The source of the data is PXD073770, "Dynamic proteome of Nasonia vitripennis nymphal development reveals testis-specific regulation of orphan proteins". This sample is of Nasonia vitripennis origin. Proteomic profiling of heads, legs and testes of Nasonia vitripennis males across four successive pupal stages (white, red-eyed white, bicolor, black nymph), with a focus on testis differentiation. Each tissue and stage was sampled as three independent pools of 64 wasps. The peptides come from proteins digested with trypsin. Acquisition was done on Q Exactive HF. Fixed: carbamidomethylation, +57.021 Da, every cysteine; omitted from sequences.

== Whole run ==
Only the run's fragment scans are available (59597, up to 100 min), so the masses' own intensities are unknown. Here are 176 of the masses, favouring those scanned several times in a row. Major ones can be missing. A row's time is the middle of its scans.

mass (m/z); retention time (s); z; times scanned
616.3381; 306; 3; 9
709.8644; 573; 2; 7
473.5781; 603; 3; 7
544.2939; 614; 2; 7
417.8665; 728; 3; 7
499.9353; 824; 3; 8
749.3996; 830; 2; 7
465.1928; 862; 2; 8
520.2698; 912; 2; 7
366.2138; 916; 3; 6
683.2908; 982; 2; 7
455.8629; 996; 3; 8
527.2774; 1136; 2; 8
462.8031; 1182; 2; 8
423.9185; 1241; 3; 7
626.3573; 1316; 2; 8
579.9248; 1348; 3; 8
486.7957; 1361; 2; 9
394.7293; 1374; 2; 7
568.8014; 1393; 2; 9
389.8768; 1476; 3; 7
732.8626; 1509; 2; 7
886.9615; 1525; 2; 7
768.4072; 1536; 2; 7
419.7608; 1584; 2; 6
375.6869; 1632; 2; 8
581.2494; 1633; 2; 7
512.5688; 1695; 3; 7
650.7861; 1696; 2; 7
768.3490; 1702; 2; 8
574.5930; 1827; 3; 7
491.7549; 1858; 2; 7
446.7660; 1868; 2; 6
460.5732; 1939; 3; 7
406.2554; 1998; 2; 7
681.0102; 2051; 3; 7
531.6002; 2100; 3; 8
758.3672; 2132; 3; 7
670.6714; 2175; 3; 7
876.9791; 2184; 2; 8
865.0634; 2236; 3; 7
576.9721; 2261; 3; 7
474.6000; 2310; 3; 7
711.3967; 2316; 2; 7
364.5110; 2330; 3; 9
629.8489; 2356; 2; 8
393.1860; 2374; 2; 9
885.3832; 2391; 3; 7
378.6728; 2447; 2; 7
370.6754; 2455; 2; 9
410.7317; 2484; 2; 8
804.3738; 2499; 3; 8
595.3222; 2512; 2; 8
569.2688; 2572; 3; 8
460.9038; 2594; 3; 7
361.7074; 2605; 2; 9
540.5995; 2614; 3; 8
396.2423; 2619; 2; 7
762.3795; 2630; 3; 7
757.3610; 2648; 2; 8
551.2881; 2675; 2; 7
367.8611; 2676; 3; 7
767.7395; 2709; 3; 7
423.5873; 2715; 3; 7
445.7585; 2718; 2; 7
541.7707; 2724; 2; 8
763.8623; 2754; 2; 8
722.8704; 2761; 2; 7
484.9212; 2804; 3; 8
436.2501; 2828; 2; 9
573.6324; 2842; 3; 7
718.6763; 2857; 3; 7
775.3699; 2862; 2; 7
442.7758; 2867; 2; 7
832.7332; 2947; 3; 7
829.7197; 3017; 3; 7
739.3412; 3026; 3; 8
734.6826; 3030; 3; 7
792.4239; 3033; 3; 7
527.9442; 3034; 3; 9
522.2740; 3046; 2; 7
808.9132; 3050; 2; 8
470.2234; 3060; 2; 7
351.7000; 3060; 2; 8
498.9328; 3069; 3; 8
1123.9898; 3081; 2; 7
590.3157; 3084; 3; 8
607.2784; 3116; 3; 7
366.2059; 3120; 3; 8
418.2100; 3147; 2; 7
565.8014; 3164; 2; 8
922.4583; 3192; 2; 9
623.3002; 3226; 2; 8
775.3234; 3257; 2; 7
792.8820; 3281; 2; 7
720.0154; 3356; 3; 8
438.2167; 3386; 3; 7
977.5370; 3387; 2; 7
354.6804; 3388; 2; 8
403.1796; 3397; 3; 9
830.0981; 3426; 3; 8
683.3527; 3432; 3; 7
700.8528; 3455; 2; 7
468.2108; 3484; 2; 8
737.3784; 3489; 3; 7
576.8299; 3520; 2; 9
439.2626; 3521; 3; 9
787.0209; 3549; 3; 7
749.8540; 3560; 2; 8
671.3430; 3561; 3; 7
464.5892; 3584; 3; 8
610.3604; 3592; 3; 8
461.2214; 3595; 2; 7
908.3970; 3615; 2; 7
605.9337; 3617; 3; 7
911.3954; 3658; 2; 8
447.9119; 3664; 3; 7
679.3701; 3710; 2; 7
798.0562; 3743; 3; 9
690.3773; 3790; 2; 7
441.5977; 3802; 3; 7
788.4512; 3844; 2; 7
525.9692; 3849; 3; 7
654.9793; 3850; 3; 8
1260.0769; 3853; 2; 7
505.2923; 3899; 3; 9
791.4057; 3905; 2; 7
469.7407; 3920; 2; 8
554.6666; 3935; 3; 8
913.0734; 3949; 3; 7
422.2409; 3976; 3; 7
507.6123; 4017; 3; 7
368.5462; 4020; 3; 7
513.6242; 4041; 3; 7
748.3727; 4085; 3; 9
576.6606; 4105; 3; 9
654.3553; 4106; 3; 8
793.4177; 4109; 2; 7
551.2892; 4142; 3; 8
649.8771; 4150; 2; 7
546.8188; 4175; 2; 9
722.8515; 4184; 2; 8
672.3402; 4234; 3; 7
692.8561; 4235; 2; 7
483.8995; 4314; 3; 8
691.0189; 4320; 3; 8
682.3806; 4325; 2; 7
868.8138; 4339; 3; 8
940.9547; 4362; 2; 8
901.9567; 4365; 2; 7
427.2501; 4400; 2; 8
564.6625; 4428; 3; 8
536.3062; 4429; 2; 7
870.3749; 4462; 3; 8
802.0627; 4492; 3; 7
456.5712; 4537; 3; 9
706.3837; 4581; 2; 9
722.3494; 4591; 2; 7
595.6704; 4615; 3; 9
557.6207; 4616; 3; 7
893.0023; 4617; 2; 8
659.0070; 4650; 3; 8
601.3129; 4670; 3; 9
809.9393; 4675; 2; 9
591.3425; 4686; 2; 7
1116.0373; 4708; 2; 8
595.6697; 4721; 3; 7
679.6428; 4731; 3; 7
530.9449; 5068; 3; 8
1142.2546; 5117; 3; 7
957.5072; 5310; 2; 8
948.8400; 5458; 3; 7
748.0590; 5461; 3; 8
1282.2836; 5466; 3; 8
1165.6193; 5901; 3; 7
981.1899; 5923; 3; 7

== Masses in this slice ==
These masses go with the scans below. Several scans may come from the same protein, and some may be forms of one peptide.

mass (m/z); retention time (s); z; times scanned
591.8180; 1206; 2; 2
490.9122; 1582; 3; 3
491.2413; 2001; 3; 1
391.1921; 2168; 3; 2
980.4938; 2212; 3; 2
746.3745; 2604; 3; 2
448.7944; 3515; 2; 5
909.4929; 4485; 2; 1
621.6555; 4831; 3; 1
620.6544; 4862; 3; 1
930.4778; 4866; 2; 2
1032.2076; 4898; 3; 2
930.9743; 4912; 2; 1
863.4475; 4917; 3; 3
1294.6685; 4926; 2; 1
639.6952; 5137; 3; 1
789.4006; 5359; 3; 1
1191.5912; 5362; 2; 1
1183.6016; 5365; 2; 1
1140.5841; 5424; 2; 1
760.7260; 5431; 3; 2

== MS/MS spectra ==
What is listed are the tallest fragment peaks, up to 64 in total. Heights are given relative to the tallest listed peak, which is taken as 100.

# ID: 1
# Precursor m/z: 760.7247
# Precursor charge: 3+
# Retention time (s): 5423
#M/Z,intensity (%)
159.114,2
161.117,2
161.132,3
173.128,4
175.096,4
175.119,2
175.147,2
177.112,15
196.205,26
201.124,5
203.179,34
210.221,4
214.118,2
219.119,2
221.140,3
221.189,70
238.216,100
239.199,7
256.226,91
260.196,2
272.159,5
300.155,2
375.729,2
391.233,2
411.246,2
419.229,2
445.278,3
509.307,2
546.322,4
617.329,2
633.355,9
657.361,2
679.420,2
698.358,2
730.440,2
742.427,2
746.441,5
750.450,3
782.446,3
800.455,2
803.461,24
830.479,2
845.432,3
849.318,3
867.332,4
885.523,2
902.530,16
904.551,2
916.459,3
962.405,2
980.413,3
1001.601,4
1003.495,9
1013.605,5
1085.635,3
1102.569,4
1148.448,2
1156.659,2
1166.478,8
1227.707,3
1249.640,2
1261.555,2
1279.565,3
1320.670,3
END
Candidate sequences:
  SGETEDTFIADLVVGLSTGQIK [high, 99%]
Labelled peaks:
y8 803.461
y9 902.530
y6 633.355
b11 1166.478
y7 746.441
b8 867.332
y10 1001.601
y5 546.322
b9 980.413
b12 1279.565
y4 445.278
b8-H2O 849.318
y2 260.196
b9-H2O 962.405
b12-H2O 1261.555
Likely co-fragmented peptide: TVAFVSAFAAFFSR (2+, m/z 760.90): y1 175.119, b2 201.124, b3 272.159, b4 419.229, y6 698.358, y7 845.432, y8 916.459, y9 1003.495, y10 1102.569, y11 1249.640, y12 1320.670

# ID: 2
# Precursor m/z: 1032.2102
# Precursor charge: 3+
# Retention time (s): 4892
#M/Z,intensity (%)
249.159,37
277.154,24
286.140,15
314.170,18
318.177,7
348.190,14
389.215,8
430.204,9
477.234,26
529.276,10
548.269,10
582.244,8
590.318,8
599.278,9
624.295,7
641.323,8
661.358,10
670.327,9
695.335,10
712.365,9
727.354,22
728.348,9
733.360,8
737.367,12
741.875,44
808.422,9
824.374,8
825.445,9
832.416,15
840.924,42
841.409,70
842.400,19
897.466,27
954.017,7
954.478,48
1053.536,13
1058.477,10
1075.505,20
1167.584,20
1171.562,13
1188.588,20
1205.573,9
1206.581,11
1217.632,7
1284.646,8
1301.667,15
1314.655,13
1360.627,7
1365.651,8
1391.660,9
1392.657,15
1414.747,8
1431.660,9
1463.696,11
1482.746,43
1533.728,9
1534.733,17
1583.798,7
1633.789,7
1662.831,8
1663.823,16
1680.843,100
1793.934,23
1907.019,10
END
Candidate sequences:
  YIAELAGNNEIILPTPAFNVINGGSHAGNK [fairly high, 90%]
Labelled peaks:
y17 1680.843
y10 954.478
y15 2+ 741.875
y15 1482.746
y17 2+ 840.924
a2 249.159
y18 2+ 897.466
b4 477.234
b2 277.154
y18 1793.934
y8 727.354
b10 1075.505
y12 1167.584
b11 1188.588
internal-IAE 314.170
y17-NH3 1663.823
b12 1301.667
b8 832.416
b3 348.190
y13 1314.655
b11-NH3 1171.562
y11 1053.536
b10-NH3 1058.477
y19 1907.019
internal-PAFNV 529.276
b6 661.358
y7 670.327
y17-H2O 1662.831
b5 590.318
y4 389.215
y9-NH3 824.374
y15-NH3 2+ 733.360
b12-NH3 1284.646
b13 1414.747
y16 1583.798
y19 2+ 954.017
y3 318.177
y24 2+ 1217.632

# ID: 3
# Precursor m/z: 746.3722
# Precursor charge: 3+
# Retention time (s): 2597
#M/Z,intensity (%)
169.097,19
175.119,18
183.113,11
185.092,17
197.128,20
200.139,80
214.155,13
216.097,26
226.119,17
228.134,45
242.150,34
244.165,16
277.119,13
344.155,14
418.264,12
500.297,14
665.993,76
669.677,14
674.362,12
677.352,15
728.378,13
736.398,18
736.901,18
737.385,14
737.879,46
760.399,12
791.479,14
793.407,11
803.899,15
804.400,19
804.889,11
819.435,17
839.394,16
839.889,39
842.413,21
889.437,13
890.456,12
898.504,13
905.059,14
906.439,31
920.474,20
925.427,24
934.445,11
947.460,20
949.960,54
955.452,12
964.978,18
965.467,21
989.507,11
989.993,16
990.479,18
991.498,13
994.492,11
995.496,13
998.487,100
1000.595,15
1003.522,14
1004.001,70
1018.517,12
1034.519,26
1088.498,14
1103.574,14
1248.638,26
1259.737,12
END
Candidate sequences:
  AAVPSGASTGVHEALELRDNDK [fairly high, 90%]
Labelled peaks:
y19 2+ 998.487
y19 3+ 665.993
y18 2+ 949.960
b3 242.150
y17 2+ 906.439
internal-SGA 216.097
y15 2+ 842.413
a3 214.155
y7 889.437
y6 760.399

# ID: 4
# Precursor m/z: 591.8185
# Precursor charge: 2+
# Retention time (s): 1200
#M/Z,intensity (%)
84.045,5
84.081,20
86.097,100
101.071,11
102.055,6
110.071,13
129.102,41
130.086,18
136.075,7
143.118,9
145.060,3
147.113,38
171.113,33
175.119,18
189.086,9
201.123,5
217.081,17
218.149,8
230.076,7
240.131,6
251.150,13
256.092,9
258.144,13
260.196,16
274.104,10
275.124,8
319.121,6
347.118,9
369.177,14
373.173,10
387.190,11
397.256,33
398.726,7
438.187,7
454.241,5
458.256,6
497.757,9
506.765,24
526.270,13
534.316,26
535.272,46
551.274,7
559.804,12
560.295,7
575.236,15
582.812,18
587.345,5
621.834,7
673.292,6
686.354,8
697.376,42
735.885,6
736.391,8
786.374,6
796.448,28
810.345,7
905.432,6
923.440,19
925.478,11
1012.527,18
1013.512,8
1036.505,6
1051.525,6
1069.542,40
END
Candidate sequences:
  IGSEVYHHLK [high, 99%]
Labelled peaks:
immonium L/I 86.097
y9 2+ 535.272
y5 697.376
y1-H2O 129.102
y9 1069.542
y1 147.113
y3 397.256
b2 171.113
y6 796.448
y4 534.316
y8 2+ 506.765
immonium K-NH3 84.081
b8 923.440
precursor-H2O 2+ 582.812
y8 1012.527
y1-NH3 130.086
internal-SE 217.081
y2 260.196
b4-H2O 369.177
internal-HL 251.150
y9-H2O 2+ 526.270
immonium H 110.071
b3 258.144
y7 925.478
b4 387.190
internal-GSEV 373.173
internal-GSE 274.104
a2 143.118
internal-GSE-H2O 256.092
internal-SE-CO 189.086
y8-H2O 2+ 497.757
internal-HH 275.124
immonium Y 136.075
internal-YHH 438.187
y6 2+ 398.726
internal-YHHL 551.274
b7 786.374
y9-H2O 1051.525
b9 1036.505
b8-H2O 905.432
b3-H2O 240.131
immonium E 102.055
immonium E-H2O 84.045
y7-H2O 2+ 454.241
internal-GS 145.060

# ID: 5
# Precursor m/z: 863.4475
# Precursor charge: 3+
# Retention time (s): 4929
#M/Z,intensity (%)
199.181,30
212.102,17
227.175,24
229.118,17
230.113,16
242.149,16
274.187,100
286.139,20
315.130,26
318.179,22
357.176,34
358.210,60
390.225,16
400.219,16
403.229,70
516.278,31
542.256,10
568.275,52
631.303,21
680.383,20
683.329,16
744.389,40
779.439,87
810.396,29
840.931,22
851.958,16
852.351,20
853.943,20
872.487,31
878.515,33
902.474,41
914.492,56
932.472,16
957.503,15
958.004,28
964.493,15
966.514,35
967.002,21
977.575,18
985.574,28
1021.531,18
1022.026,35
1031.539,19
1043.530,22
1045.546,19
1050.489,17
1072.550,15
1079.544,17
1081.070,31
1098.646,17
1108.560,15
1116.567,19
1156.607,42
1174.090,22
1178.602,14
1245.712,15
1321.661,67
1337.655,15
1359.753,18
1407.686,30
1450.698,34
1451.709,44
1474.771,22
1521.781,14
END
Candidate sequences:
  AGIDATQQTDIDNFLLKLDGTPNK [high, 99%]
Labelled peaks:
y3 358.210
y16 2+ 902.474
y7 744.389
y18-NH3 2+ 1022.026
y17 2+ 966.514
b4 357.176
y5 516.278
y19 2+ 1081.070
y8 872.487
y17-NH3 2+ 958.004
y9 985.574
y21 2+ 1174.090
y13 1474.771
y6 631.303
internal-GID 286.139
y12 2+ 680.383
y20 2+ 1116.567
y18-H2O 2+ 1021.531
y12 1359.753
y10 1098.646
y15 2+ 851.958
b3 242.149
y17-H2O 2+ 957.503
y11 1245.712
y19-NH3 2+ 1072.550

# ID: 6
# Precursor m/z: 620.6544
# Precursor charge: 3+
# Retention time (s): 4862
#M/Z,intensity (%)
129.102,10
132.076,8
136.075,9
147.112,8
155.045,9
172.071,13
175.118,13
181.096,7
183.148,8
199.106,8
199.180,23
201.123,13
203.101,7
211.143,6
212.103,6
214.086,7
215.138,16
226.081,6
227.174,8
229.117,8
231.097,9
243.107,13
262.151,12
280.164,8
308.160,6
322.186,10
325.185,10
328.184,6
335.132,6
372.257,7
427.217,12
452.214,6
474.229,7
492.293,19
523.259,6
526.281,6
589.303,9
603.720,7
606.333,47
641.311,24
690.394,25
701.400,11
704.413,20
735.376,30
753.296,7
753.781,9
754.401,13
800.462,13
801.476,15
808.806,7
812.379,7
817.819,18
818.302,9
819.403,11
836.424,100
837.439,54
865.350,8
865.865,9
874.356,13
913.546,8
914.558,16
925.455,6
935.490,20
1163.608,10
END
Candidate sequences:
  GNPTVEVDLVTENGLFR [high, 99%]
Labelled peaks:
y7 836.424
y5 606.333
y6 735.376
internal-PTVEVD 641.311
y8 935.490
y4 492.293
y1 175.118
b2 172.071
internal-PTVE 427.217
y7-NH3 819.403
y2 322.186
y10 1163.608
b2-NH3 155.045
y5-NH3 589.303
b8 812.379
b9 925.455
b5-NH3 452.214
internal-VEV 328.184

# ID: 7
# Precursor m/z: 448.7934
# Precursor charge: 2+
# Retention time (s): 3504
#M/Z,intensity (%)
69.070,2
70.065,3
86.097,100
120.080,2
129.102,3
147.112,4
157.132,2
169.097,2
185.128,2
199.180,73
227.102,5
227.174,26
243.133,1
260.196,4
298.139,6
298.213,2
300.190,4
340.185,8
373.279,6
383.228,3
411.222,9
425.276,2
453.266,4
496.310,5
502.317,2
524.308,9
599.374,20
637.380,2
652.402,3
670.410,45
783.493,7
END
Candidate sequences:
  IIAPELLK [high, 99%]
Labelled peaks:
immonium L/I 86.097
a2 199.180
y6 670.410
b2 227.174
y5 599.374
internal-IAPE 411.222
b5 524.308
internal-PEL 340.185
y7 783.493
y3 373.279
internal-APE 298.139
a5 496.310
internal-PE 227.102
y2 260.196
y5 2+ 300.190
internal-PELL 453.266
y1 147.112
immonium P 70.065
y1-H2O 129.102
y6-H2O 652.402
internal-AP 169.097
y4 502.317
b3 298.213
internal-IA 185.128
internal-IA-CO 157.132
internal-EL 243.133

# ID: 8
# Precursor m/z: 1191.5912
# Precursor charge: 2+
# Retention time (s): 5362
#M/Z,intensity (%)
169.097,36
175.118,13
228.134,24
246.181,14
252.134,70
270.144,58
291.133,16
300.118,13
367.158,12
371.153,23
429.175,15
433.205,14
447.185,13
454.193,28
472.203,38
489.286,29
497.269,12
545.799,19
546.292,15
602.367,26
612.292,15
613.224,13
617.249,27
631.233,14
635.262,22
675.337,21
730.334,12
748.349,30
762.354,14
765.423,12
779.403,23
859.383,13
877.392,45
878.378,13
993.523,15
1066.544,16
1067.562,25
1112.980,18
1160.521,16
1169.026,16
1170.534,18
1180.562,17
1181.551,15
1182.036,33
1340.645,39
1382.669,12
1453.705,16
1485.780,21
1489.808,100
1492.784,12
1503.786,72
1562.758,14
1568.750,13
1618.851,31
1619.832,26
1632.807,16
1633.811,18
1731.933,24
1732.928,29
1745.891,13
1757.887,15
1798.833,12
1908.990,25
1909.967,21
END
Candidate sequences:
  SDPATYLEP[Oxidation]SALQDLYLGWVK [medium, 70%]
  other [very low, 30%]
Labelled peaks:
internal-PAT-H2O 252.134
internal-PAT 270.144
b8 877.392
b5 472.203
b7 748.349
y4 489.286
b5-H2O 454.193
b6-H2O 617.249
y5 602.367
b4 371.153
b6 635.262
internal-PATYLE 675.337
y8 993.523
internal-PATYL 546.292
internal-PATY 433.205
y2 246.181
b8-H2O 859.383
b3 300.118
b7-H2O 730.334
y6 765.423

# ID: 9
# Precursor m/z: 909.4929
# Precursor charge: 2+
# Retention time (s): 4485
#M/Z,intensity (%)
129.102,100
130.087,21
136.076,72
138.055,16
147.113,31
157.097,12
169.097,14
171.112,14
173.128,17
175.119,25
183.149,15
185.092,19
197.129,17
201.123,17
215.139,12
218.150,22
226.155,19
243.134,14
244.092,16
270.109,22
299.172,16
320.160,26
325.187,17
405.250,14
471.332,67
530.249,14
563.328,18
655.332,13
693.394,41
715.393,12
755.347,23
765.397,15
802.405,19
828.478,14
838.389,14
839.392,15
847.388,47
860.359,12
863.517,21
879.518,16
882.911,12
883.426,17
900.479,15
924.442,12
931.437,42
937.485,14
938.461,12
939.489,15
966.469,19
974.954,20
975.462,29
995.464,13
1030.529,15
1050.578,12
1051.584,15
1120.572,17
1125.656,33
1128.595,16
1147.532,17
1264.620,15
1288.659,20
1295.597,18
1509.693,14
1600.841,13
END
Candidate sequences:
  YNQILRIEEELGAAAK [fairly high, 90%]
Labelled peaks:
y1-H2O 129.102
immonium Y 136.076
y1 147.113
y2 218.150
y1-NH3 130.087
b10 1288.659
y2-NH3 201.123
precursor-H2O 2+ 900.479
y10 1030.529
b13 2+ 765.397
b14 1600.841

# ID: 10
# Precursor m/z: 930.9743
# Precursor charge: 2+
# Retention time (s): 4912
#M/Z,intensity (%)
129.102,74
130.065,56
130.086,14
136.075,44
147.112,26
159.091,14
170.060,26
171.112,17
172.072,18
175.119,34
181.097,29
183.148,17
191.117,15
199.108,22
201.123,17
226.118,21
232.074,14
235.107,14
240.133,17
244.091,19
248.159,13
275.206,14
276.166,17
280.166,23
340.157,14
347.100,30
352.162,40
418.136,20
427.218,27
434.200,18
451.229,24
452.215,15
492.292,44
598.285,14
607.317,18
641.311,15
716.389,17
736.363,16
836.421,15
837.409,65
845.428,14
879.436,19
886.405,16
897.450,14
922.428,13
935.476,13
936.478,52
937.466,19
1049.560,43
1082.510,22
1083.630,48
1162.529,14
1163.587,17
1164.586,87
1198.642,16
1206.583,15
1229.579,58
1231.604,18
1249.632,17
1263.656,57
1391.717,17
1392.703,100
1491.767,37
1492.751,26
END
Against scan 6, this peptide measures about 0.99 Da heavier. Recurring here: scan 6's b2, y1 and y4. Shifted by that mass: scan 6's y5 to 607.317, y6 to 736.363, y7 to 837.409, y8 to 936.478, y10 to 1164.586.
Candidate sequences:
  GNPTVEVDLVTEN[Deamidated]GLFR [high, 99%]
Labelled peaks:
y12 1392.703
y10 1164.586
y7 837.409
y11 1263.656
y8 936.478
y4 492.292
y9 1049.560
b4-H2O 352.162
y13 1491.767
y1 175.119
internal-PT-H2O 181.097
internal-PTVE 427.218
b5-H2O 451.229
internal-PT 199.108
b2 172.072
y5 607.317
internal-GL 171.112
internal-TV 201.123
y6 736.363
b5-NH3 452.215
internal-PTVEVD 641.311
b6 598.285
y15 2+ 845.428

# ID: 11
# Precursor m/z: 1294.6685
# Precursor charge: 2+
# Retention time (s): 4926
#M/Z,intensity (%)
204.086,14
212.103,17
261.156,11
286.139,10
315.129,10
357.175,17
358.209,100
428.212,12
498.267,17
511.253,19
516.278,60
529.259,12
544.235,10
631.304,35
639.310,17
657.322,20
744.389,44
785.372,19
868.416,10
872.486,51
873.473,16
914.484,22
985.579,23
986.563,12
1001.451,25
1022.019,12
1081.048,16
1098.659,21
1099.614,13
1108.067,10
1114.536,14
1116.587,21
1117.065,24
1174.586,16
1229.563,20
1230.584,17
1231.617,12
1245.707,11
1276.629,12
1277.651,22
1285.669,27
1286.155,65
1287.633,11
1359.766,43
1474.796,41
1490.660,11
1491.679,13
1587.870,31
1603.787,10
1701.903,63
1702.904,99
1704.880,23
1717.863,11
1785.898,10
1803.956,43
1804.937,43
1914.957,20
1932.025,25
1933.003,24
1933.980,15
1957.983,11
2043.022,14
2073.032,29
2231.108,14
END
Same neutral mass as scan 5, at another charge and at about the same time. The peaks in common include that scan's y8, y9, y10, y11, y12, y13, y19 2+ and y20 2+.
Candidate sequences:
  AGIDATQQTDIDNFLLKLDGTPNK [high, 99%]
Labelled peaks:
y3 358.209
y15 1702.904
precursor-NH3 2+ 1286.155
y5 516.278
y8 872.486
y7 744.389
y16 1803.956
y12 1359.766
y13 1474.796
y6 631.304
y14 1587.870
b19 2073.032
precursor-H2O 2+ 1285.669
y17 1932.025
b10 1001.451
y9 985.579
y10 1098.659
y20 2+ 1116.587
b12 1229.563
y17-NH3 1914.957
b7 657.322
b6-H2O 511.253
b8 785.372
y5-H2O 498.267
internal-PN 212.103
b7-H2O 639.310
b4 357.175
y19 2+ 1081.048
y18-NH3 2043.022
b11 1114.536
b21 2231.108
y18-NH3 2+ 1022.019
b6 529.259
b5 428.212
y2 261.156
b14 1490.660
y11 1245.707
y20-NH3 2+ 1108.067
b15 1603.787
b9-H2O 868.416
internal-GID 286.139

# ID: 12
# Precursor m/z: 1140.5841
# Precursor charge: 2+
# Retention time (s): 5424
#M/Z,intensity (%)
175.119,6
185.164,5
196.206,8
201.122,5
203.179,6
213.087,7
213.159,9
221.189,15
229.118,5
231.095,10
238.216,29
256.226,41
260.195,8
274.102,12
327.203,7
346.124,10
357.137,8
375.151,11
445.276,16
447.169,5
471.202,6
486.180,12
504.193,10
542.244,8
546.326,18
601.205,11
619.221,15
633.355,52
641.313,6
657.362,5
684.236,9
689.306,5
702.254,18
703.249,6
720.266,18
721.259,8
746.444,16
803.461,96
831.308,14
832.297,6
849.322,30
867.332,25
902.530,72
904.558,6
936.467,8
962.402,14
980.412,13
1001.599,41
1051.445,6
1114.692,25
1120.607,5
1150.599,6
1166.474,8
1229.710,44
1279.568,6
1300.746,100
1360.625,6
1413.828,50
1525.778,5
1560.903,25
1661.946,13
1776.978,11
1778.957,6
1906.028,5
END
The same neutral mass as scan 1, at another charge and at about the same time. Recurring here: that scan's y2, y4, y5, y6, y7, y8, y9 and y10.
Candidate sequences:
  SGETEDTFIADLVVGLSTGQIK [high, 99%]
Labelled peaks:
y13 1300.746
y8 803.461
y9 902.530
y6 633.355
y14 1413.828
y12 1229.710
y10 1001.599
b8-H2O 849.322
y15 1560.903
b8 867.332
y11 1114.692
y5 546.326
b7-H2O 702.254
b7 720.266
y7 746.444
y4 445.276
b6 619.221
b9-H2O 962.402
b9 980.412
y16 1661.946
b5-H2O 486.180
b3 274.102
y17 1776.978
b6-H2O 601.205
b4 375.151
internal-TED 346.124
internal-ET 231.095
b5 504.193
internal-LV 213.159
b4-H2O 357.137
b11 1166.474
y2 260.195
internal-ET-H2O 213.087
b10 1051.445
b12 1279.568
b13-H2O 1360.625
internal-TEDT 447.169
internal-DL 229.118
internal-LV-CO 185.164
internal-LS 201.122
y18 1906.028

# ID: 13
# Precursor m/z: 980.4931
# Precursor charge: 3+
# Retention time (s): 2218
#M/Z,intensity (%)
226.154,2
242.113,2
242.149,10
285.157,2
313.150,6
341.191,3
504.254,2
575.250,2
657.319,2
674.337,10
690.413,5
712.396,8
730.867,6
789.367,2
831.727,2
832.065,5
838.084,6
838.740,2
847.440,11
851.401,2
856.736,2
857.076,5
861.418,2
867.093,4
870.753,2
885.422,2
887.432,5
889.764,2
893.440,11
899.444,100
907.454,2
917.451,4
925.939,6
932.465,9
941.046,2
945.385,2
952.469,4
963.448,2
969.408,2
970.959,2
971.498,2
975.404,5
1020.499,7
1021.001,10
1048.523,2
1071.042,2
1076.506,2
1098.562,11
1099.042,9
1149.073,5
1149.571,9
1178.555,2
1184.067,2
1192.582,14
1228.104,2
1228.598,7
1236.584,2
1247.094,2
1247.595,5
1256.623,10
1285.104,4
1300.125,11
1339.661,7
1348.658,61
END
Candidate sequences:
  AAVPSGASTGVHEALELRDNDKSQYHGK selected as M+2 [high, 99%]
Labelled peaks:
y25 3+ 899.444
y25 2+ 1348.658
y21 2+ 1192.582
y7 847.440
y24 2+ 1300.125
y19 2+ 1098.562
b3 242.149
y17 2+ iso1 1021.001
y23 2+ 1256.623
y11 2+ 674.337
y20 2+ iso1 1149.571
y26 3+ 932.465
y17 2+ 1020.499
y22 2+ iso1 1228.598
y25-H2O 2+ 1339.661
y12 2+ 730.867
internal-PSGA 313.150
y15 2+ 887.432
y23-H2O 2+ 1247.595
y20 2+ 1149.073
y3 341.191
y21-NH3 2+ 1184.067
y22 2+ 1228.104
y9 1076.506
y4 504.254
internal-PSG 242.113

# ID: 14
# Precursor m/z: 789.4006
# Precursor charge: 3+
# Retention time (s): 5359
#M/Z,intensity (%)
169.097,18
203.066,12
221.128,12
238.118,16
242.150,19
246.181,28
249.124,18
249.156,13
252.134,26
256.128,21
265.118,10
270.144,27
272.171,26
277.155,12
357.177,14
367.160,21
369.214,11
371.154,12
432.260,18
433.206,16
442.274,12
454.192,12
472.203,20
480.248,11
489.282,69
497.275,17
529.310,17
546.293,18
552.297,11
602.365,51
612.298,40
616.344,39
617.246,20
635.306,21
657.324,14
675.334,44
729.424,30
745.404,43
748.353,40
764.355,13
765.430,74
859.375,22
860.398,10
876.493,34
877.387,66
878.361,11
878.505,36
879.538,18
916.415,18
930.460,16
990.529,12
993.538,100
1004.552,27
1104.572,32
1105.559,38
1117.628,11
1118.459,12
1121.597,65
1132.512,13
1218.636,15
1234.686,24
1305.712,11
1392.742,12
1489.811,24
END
Candidate sequences:
  SDPATYLEPSALQDLYLGWVK [high, 99%]
Labelled peaks:
y8 993.538
y6 765.430
y4 489.282
b8 877.387
y9 1121.597
y5 602.365
internal-PATYLE 675.334
y13 2+ 745.404
internal-PSALQD 612.298
b7 748.353
y7 878.505
y9-NH3 1104.572
y2 246.181
internal-PAT 270.144
internal-PAT-H2O 252.134
y13 1489.811
y10 1234.686
b8-H2O 859.375
internal-PSA 256.128
b5 472.203
b6-H2O 617.246
internal-LQ 242.150
y3 432.260
internal-PA 169.097
internal-PATYL 546.293
y8 2+ 497.275
internal-PSA-H2O 238.118
internal-PATY 433.206
internal-LQD 357.177
b11 1132.512
b5-H2O 454.192
internal-YL 277.155
b2 203.066
b4 371.154
y12 1392.742
internal-PSAL 369.214
y9-H2O 2+ 552.297
y11 1305.712
internal-TY 265.118
Likely co-fragmented peptide: VAMQDATAQMAMLQFISSGLPR (3+, m/z 789.39): y2 272.171, y4 442.274, y5 529.310, y6 616.344, y7 729.424, y8 876.493, b9 916.415, y9 1004.552, y10 1117.628

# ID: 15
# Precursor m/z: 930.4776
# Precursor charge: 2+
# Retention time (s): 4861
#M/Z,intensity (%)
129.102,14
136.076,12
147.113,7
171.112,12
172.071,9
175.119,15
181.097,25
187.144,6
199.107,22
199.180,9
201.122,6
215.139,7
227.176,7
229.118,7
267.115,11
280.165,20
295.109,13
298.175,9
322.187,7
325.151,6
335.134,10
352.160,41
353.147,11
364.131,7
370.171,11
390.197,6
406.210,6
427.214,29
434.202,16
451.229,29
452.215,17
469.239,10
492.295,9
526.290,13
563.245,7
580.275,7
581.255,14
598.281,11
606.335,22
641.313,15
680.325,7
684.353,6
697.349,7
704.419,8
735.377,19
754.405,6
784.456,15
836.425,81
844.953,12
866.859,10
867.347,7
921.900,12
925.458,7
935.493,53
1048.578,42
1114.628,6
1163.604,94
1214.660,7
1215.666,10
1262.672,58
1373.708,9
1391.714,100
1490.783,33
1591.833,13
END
Same neutral mass as scan 6, at another charge and at about the same time. The peaks in common include that scan's y1, y2, y4, y5, y6, y7, y8 and y10.
Candidate sequences:
  GNPTVEVDLVTENGLFR [high, 99%]
Labelled peaks:
y12 1391.714
y10 1163.604
y7 836.425
y11 1262.672
y8 935.493
y9 1048.578
b4-H2O 352.160
y13 1490.783
internal-PTVE 427.214
b5-H2O 451.229
internal-PT-H2O 181.097
y5 606.335
internal-PT 199.107
internal-PTV-H2O 280.165
y6 735.377
b5-NH3 452.215
internal-PTVEVD 641.313
y1 175.119
b6-NH3 581.255
y14 1591.833
internal-PTVEV 526.290
internal-GL 171.112
y15 2+ 844.953
b6 598.281
b4-NH3 353.147
b4 370.171
b5 469.239
b2 172.071
internal-PTV 298.175
y4 492.295
y12-H2O 1373.708
b9 925.458
b7-NH3 680.325
b6-H2O 580.275
y2 322.187
b7 697.349
internal-VE 229.118
internal-TV 201.122

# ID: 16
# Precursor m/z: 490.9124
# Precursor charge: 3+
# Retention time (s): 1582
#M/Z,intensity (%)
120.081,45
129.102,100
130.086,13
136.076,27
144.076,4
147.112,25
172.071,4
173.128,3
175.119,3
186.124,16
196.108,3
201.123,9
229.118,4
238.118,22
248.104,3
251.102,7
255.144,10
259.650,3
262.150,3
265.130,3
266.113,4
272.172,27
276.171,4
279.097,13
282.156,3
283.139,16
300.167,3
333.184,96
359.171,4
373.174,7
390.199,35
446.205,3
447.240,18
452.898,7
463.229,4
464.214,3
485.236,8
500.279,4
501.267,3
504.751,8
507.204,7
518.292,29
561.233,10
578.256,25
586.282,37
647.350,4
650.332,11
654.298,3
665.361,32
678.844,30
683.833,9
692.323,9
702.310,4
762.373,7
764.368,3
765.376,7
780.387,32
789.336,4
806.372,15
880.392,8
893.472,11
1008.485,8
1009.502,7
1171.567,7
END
Candidate sequences:
  NGKYDLDFKNEK [high, 99%]
Labelled peaks:
y1-H2O 129.102
y5 2+ 333.184
immonium F 120.081
y9 2+ 586.282
y3 390.199
y6 780.387
y5 665.361
y11 2+ 678.844
y4 518.292
immonium Y 136.076
a3 272.172
b5 578.256
y1 147.112
y7 2+ 447.240
b3-NH3 283.139
internal-GK 186.124
b7 806.372
y1-NH3 130.086
internal-YD 279.097
y7 893.472
y10 2+ 650.332
b5-NH3 561.233
internal-DL-CO 201.123
y8 2+ 504.751
precursor-NH3 3+ 485.236
y3-NH3 373.174
y9 1171.567
internal-YD-CO 251.102
y11 3+ 452.898
y6-H2O 762.373
internal-YDLD 507.204
b2 172.071
internal-DL 229.118
b4 463.229
b7-NH3 789.336
y5-H2O 647.350
internal-FK 276.171
y4-H2O 500.279
a2 144.076
b3-H2O 282.156
y4-NH3 501.267
internal-GKYD 464.214
b3 300.167
y4 2+ 259.650
b4-NH3 446.205
b11-NH3 2+ 654.298

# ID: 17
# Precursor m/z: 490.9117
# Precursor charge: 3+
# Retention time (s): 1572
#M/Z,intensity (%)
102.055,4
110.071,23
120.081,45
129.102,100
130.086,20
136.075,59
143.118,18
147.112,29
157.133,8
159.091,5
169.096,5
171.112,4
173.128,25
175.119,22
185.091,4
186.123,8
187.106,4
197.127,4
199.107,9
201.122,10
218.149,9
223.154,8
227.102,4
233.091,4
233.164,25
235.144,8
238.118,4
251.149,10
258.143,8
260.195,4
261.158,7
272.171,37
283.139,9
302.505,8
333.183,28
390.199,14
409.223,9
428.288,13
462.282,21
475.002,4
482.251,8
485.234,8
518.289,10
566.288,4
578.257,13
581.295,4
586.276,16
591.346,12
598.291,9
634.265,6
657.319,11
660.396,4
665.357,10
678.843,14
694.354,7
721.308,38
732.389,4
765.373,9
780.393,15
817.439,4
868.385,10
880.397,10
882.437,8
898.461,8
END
The same precursor as scan 16 and at about the same time. Recurring here: scan 16's y1, y3, y4, y5, y5 2+, y6, y9 2+ and y11 2+.
Candidate sequences:
  NGKYDLDFKNEK [high, 99%]
Labelled peaks:
y1-H2O 129.102
immonium Y 136.075
immonium F 120.081
a3 272.171
y1 147.112
y5 2+ 333.183
y1-NH3 130.086
y9 2+ 586.276
y6 780.393
y11 2+ 678.843
y3 390.199
b5 578.257
y5 665.357
y4 518.289
b10 2+ 598.291
b3-NH3 283.139
y2-H2O 258.143
precursor-NH3 3+ 485.234
immonium E 102.055

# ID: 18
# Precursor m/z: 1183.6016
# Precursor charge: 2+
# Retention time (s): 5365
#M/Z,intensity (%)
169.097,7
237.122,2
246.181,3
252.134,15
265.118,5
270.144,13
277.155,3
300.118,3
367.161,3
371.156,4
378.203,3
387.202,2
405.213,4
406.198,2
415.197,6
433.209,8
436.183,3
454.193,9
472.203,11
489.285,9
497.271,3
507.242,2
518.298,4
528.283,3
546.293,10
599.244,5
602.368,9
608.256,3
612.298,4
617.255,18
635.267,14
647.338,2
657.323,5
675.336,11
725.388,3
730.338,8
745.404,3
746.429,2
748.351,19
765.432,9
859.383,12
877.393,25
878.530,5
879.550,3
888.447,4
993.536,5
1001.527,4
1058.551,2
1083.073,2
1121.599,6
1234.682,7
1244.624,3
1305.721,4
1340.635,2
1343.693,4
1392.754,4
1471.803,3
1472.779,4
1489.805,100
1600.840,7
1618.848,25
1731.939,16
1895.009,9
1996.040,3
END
Same neutral mass as scan 14, in a different charge state and at about the same time. Shared peaks include that scan's y6, y8, y9, y10, y11, y12, y13 and y13 2+.
Candidate sequences:
  SDPATYLEPSALQDLYLGWVK [high, 99%]
Labelled peaks:
y13 1489.805
y14 1618.848
b8 877.393
b7 748.351
b6-H2O 617.255
y15 1731.939
internal-PAT-H2O 252.134
b6 635.267
internal-PAT 270.144
b8-H2O 859.383
b5 472.203
internal-PATYLE 675.336
internal-PATYL 546.293
y4 489.285
y6 765.432
b5-H2O 454.193
y16 1895.009
y5 602.368
internal-PATY 433.209
b7-H2O 730.338
y10 1234.682
y14-H2O 1600.840
internal-PA 169.097
y9 1121.599
y8 993.536
internal-TY 265.118
b4 371.156
y13-NH3 1472.779
internal-PSALQD 612.298
y12 1392.754
y11 1305.721
internal-TYL 378.203
y13 2+ 745.404
b3 300.118
y17 1996.040
internal-YL 277.155
y2 246.181
y13-H2O 1471.803
internal-PSALQ 497.271
internal-TY-CO 237.122
internal-TYLE 507.242
internal-YLE 406.198

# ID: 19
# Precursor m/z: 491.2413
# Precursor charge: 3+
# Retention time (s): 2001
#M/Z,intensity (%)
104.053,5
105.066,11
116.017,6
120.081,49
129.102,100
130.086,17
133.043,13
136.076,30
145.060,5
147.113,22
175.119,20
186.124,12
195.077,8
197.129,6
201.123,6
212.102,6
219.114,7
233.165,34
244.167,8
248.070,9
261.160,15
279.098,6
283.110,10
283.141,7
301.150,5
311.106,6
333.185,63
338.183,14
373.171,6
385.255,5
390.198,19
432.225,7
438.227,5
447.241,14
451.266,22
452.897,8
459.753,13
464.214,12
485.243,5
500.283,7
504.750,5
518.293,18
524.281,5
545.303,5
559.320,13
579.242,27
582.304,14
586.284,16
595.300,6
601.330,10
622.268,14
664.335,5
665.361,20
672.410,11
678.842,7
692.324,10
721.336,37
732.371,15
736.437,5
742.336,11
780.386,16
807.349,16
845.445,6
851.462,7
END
Compared with scan 16, the neutral mass is about 0.99 Da heavier. Recurring here: that scan's y5, y5 2+, y6, y7 2+, y8 2+, y9 2+, y11 2+ and y11 3+. Shifted by that mass: scan 16's b3 to 301.150, b4 to 464.214, b5 to 579.242, b7 to 807.349.
Candidate sequences:
  N[Deamidated]GKYDLDFKNEK [high, 99%]
Labelled peaks:
y1-H2O 129.102
y5 2+ 333.185
immonium F 120.081
immonium Y 136.076
b5 579.242
y1 147.113
y5 665.361
y3 390.198
y4 518.293
y1-NH3 130.086
y6 780.386
y9 2+ 586.284
b7 807.349
y7 2+ 447.241
b4 464.214
internal-GK 186.124
b6 692.324
y11 3+ 452.897
y4-H2O 500.283
b3-H2O 283.141
y11 2+ 678.842
y3-NH3 373.171
internal-YD 279.098
y8 2+ 504.750
a2 145.060
b3 301.150

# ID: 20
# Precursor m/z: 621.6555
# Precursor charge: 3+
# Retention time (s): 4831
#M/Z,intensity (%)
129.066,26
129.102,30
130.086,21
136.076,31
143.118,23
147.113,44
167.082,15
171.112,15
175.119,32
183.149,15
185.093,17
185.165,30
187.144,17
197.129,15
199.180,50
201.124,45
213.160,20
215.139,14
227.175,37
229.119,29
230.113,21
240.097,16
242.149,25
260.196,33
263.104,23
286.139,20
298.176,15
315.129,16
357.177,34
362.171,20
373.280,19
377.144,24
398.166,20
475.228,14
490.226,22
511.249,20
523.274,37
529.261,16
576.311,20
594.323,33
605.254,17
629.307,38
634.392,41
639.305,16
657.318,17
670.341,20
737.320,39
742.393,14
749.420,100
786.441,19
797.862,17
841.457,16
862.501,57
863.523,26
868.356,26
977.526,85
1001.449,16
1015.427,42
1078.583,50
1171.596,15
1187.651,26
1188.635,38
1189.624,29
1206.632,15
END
Relative to scan 5, the neutral mass is about 725.38 Da lighter. Recurring here: that scan's b3 and b4. Moved by the same mass: scan 5's y8 to 147.113 (y1 here), y9 to 260.196 (y2 here), y10 to 373.280 (y3 here), y12 to 634.392 (y5 here).
Candidate sequences:
  AGIDATQQTDIDNFLLK [high, 99%]
Labelled peaks:
y6 749.420
y8 977.526
y7 862.501
y9 1078.583
internal-LL-CO 199.180
internal-ID-CO 201.124
y1 147.113
y5 634.392
y10-H2O 1188.635
internal-LL 227.175
b4 357.177
y2 260.196
y1-H2O 129.102
internal-ID 229.119
y10-NH3 1189.624
b2 129.066
b3 242.149
internal-DNF 377.144
internal-GI-CO 143.118
internal-IDNF 490.226
y1-NH3 130.086
internal-TQ 230.113
b6-H2O 511.249
internal-GID 286.139
y3 373.280
y3 2+ 187.144
b7 657.318
b7-H2O 639.305
b10 1001.449
b6 529.261
internal-GI 171.112
y10 1206.632

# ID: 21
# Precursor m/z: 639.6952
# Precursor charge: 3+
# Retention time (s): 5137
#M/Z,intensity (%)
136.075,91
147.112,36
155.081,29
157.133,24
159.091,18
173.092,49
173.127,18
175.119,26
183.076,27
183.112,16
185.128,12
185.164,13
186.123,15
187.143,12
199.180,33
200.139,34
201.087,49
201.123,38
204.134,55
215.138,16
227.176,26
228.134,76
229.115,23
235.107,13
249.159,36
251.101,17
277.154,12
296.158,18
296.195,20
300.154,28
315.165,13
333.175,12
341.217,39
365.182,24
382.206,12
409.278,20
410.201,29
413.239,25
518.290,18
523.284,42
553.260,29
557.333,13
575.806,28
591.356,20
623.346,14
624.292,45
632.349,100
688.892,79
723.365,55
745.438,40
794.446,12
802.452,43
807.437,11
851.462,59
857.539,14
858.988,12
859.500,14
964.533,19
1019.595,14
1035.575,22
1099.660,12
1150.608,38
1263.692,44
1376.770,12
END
Candidate sequences:
  EALNLILDAIKVAGYEGK [high, 99%]
Labelled peaks:
y12 2+ 632.349
immonium Y 136.075
y13 2+ 688.892
internal-LN 228.134
y8 851.462
y7 723.365
y2 204.134
a2 173.092
b2 201.087
y6 624.292
y12 1263.692
y15 2+ 802.452
b5-H2O 523.284
y14 2+ 745.438
internal-LNL 341.217
y11 1150.608
y1 147.112
internal-LN-CO 200.139
internal-LI-CO 199.180
b4-H2O 410.201
y5 553.260
internal-LDA 300.154
y11 2+ 575.806
b2-H2O 183.076
internal-LI 227.176
internal-ILDA 413.239
internal-AL-CO 157.133
y10 1035.575
y9 964.533
y10 2+ 518.290
b3-H2O 296.158
y2-H2O 186.123
y12-H2O 2+ 623.346
y3-H2O 315.165
y3 333.175
y13 1376.770
internal-AL 185.128
y16 2+ 858.988

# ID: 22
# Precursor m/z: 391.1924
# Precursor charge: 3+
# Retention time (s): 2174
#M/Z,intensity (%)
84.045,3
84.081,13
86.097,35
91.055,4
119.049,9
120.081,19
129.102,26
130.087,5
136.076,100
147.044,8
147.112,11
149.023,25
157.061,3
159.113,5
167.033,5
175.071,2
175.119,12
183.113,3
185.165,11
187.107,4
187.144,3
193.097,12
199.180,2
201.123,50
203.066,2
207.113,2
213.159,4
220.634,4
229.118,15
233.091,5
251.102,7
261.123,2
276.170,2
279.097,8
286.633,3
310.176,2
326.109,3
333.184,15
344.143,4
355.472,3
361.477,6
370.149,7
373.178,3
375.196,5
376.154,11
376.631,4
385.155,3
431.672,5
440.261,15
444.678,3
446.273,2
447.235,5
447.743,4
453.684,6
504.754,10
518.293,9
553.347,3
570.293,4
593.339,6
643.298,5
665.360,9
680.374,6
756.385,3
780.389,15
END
Relative to scan 17, this peptide measures about 299.16 Da lighter. Recurring here: scan 17's y1, y4, y5, y5 2+ and y6. Shifted by that mass: scan 17's b5 to 279.097 (b2 here).
Candidate sequences:
  YDLDFKNEK [high, 99%]
Labelled peaks:
immonium Y 136.076
internal-DL-CO 201.123
immonium L/I 86.097
y1-H2O 129.102
immonium F 120.081
y5 2+ 333.184
y6 780.389
internal-DL 229.118
immonium K-NH3 84.081
y1 147.112
y8 2+ 504.754
y5 665.360
y4 518.293
b2 279.097
a2 251.102
y1-NH3 130.087
y7 2+ 447.235
internal-DLD 344.143
immonium E-H2O 84.045
internal-FK 276.170

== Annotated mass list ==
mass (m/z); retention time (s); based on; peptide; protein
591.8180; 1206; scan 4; IGSEVYHHLK; Enolase (A0A7M7GCS8)
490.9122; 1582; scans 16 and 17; NGKYDLDFKNEK; Enolase (A0A7M7GCS8)
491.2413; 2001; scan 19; N[Deamidated]GKYDLDFKNEK; Enolase (A0A7M7GCS8)
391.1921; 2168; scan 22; YDLDFKNEK; Enolase (A0A7M7GCS8)
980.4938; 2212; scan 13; AAVPSGASTGVHEALELRDNDKSQYHGK selected as M+2; Enolase (A0A7M7GCS8)
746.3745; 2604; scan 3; AAVPSGASTGVHEALELRDNDK; Enolase (A0A7M7GCS8)
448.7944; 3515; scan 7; IIAPELLK; Enolase (A0A7M7GCS8)
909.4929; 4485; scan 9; YNQILRIEEELGAAAK; Enolase (A0A7M7GCS8)
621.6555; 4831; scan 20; AGIDATQQTDIDNFLLK; Enolase (A0A7M7GCS8)
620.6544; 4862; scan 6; GNPTVEVDLVTENGLFR; Enolase (A0A7M7GCS8)
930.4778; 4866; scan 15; GNPTVEVDLVTENGLFR; Enolase (A0A7M7GCS8)
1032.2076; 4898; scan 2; YIAELAGNNEIILPTPAFNVINGGSHAGNK; Enolase (A0A7M7GCS8)
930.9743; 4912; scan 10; GNPTVEVDLVTEN[Deamidated]GLFR; Enolase (A0A7M7GCS8)
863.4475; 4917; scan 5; AGIDATQQTDIDNFLLKLDGTPNK; Enolase (A0A7M7GCS8)
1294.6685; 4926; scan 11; AGIDATQQTDIDNFLLKLDGTPNK; Enolase (A0A7M7GCS8)
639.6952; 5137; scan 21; EALNLILDAIKVAGYEGK; Enolase (A0A7M7GCS8)
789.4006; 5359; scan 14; SDPATYLEPSALQDLYLGWVK; Enolase (A0A7M7GCS8)
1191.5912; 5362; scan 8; SDPATYLEP[Oxidation]SALQDLYLGWVK (uncertain); Enolase (A0A7M7GCS8), if the peptide is right
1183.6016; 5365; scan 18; SDPATYLEPSALQDLYLGWVK; Enolase (A0A7M7GCS8)
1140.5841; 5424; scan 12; SGETEDTFIADLVVGLSTGQIK; Enolase (A0A7M7GCS8)
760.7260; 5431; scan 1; SGETEDTFIADLVVGLSTGQIK; Enolase (A0A7M7GCS8)

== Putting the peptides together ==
- Scans 1, 2, 3, 4, 5, 6, 7, 9, 10, 11, 12, 13, 14, 15, 16, 17, 18, 19, 20, 21 and 22: 14 peptides of Enolase (A0A7M7GCS8). These scans cover residues 82-126, 138-169, 199-228, 250-259, 288-305, 320-352, 440-461 and 474-489 of its 500 residues. Scan 8 may belong here too.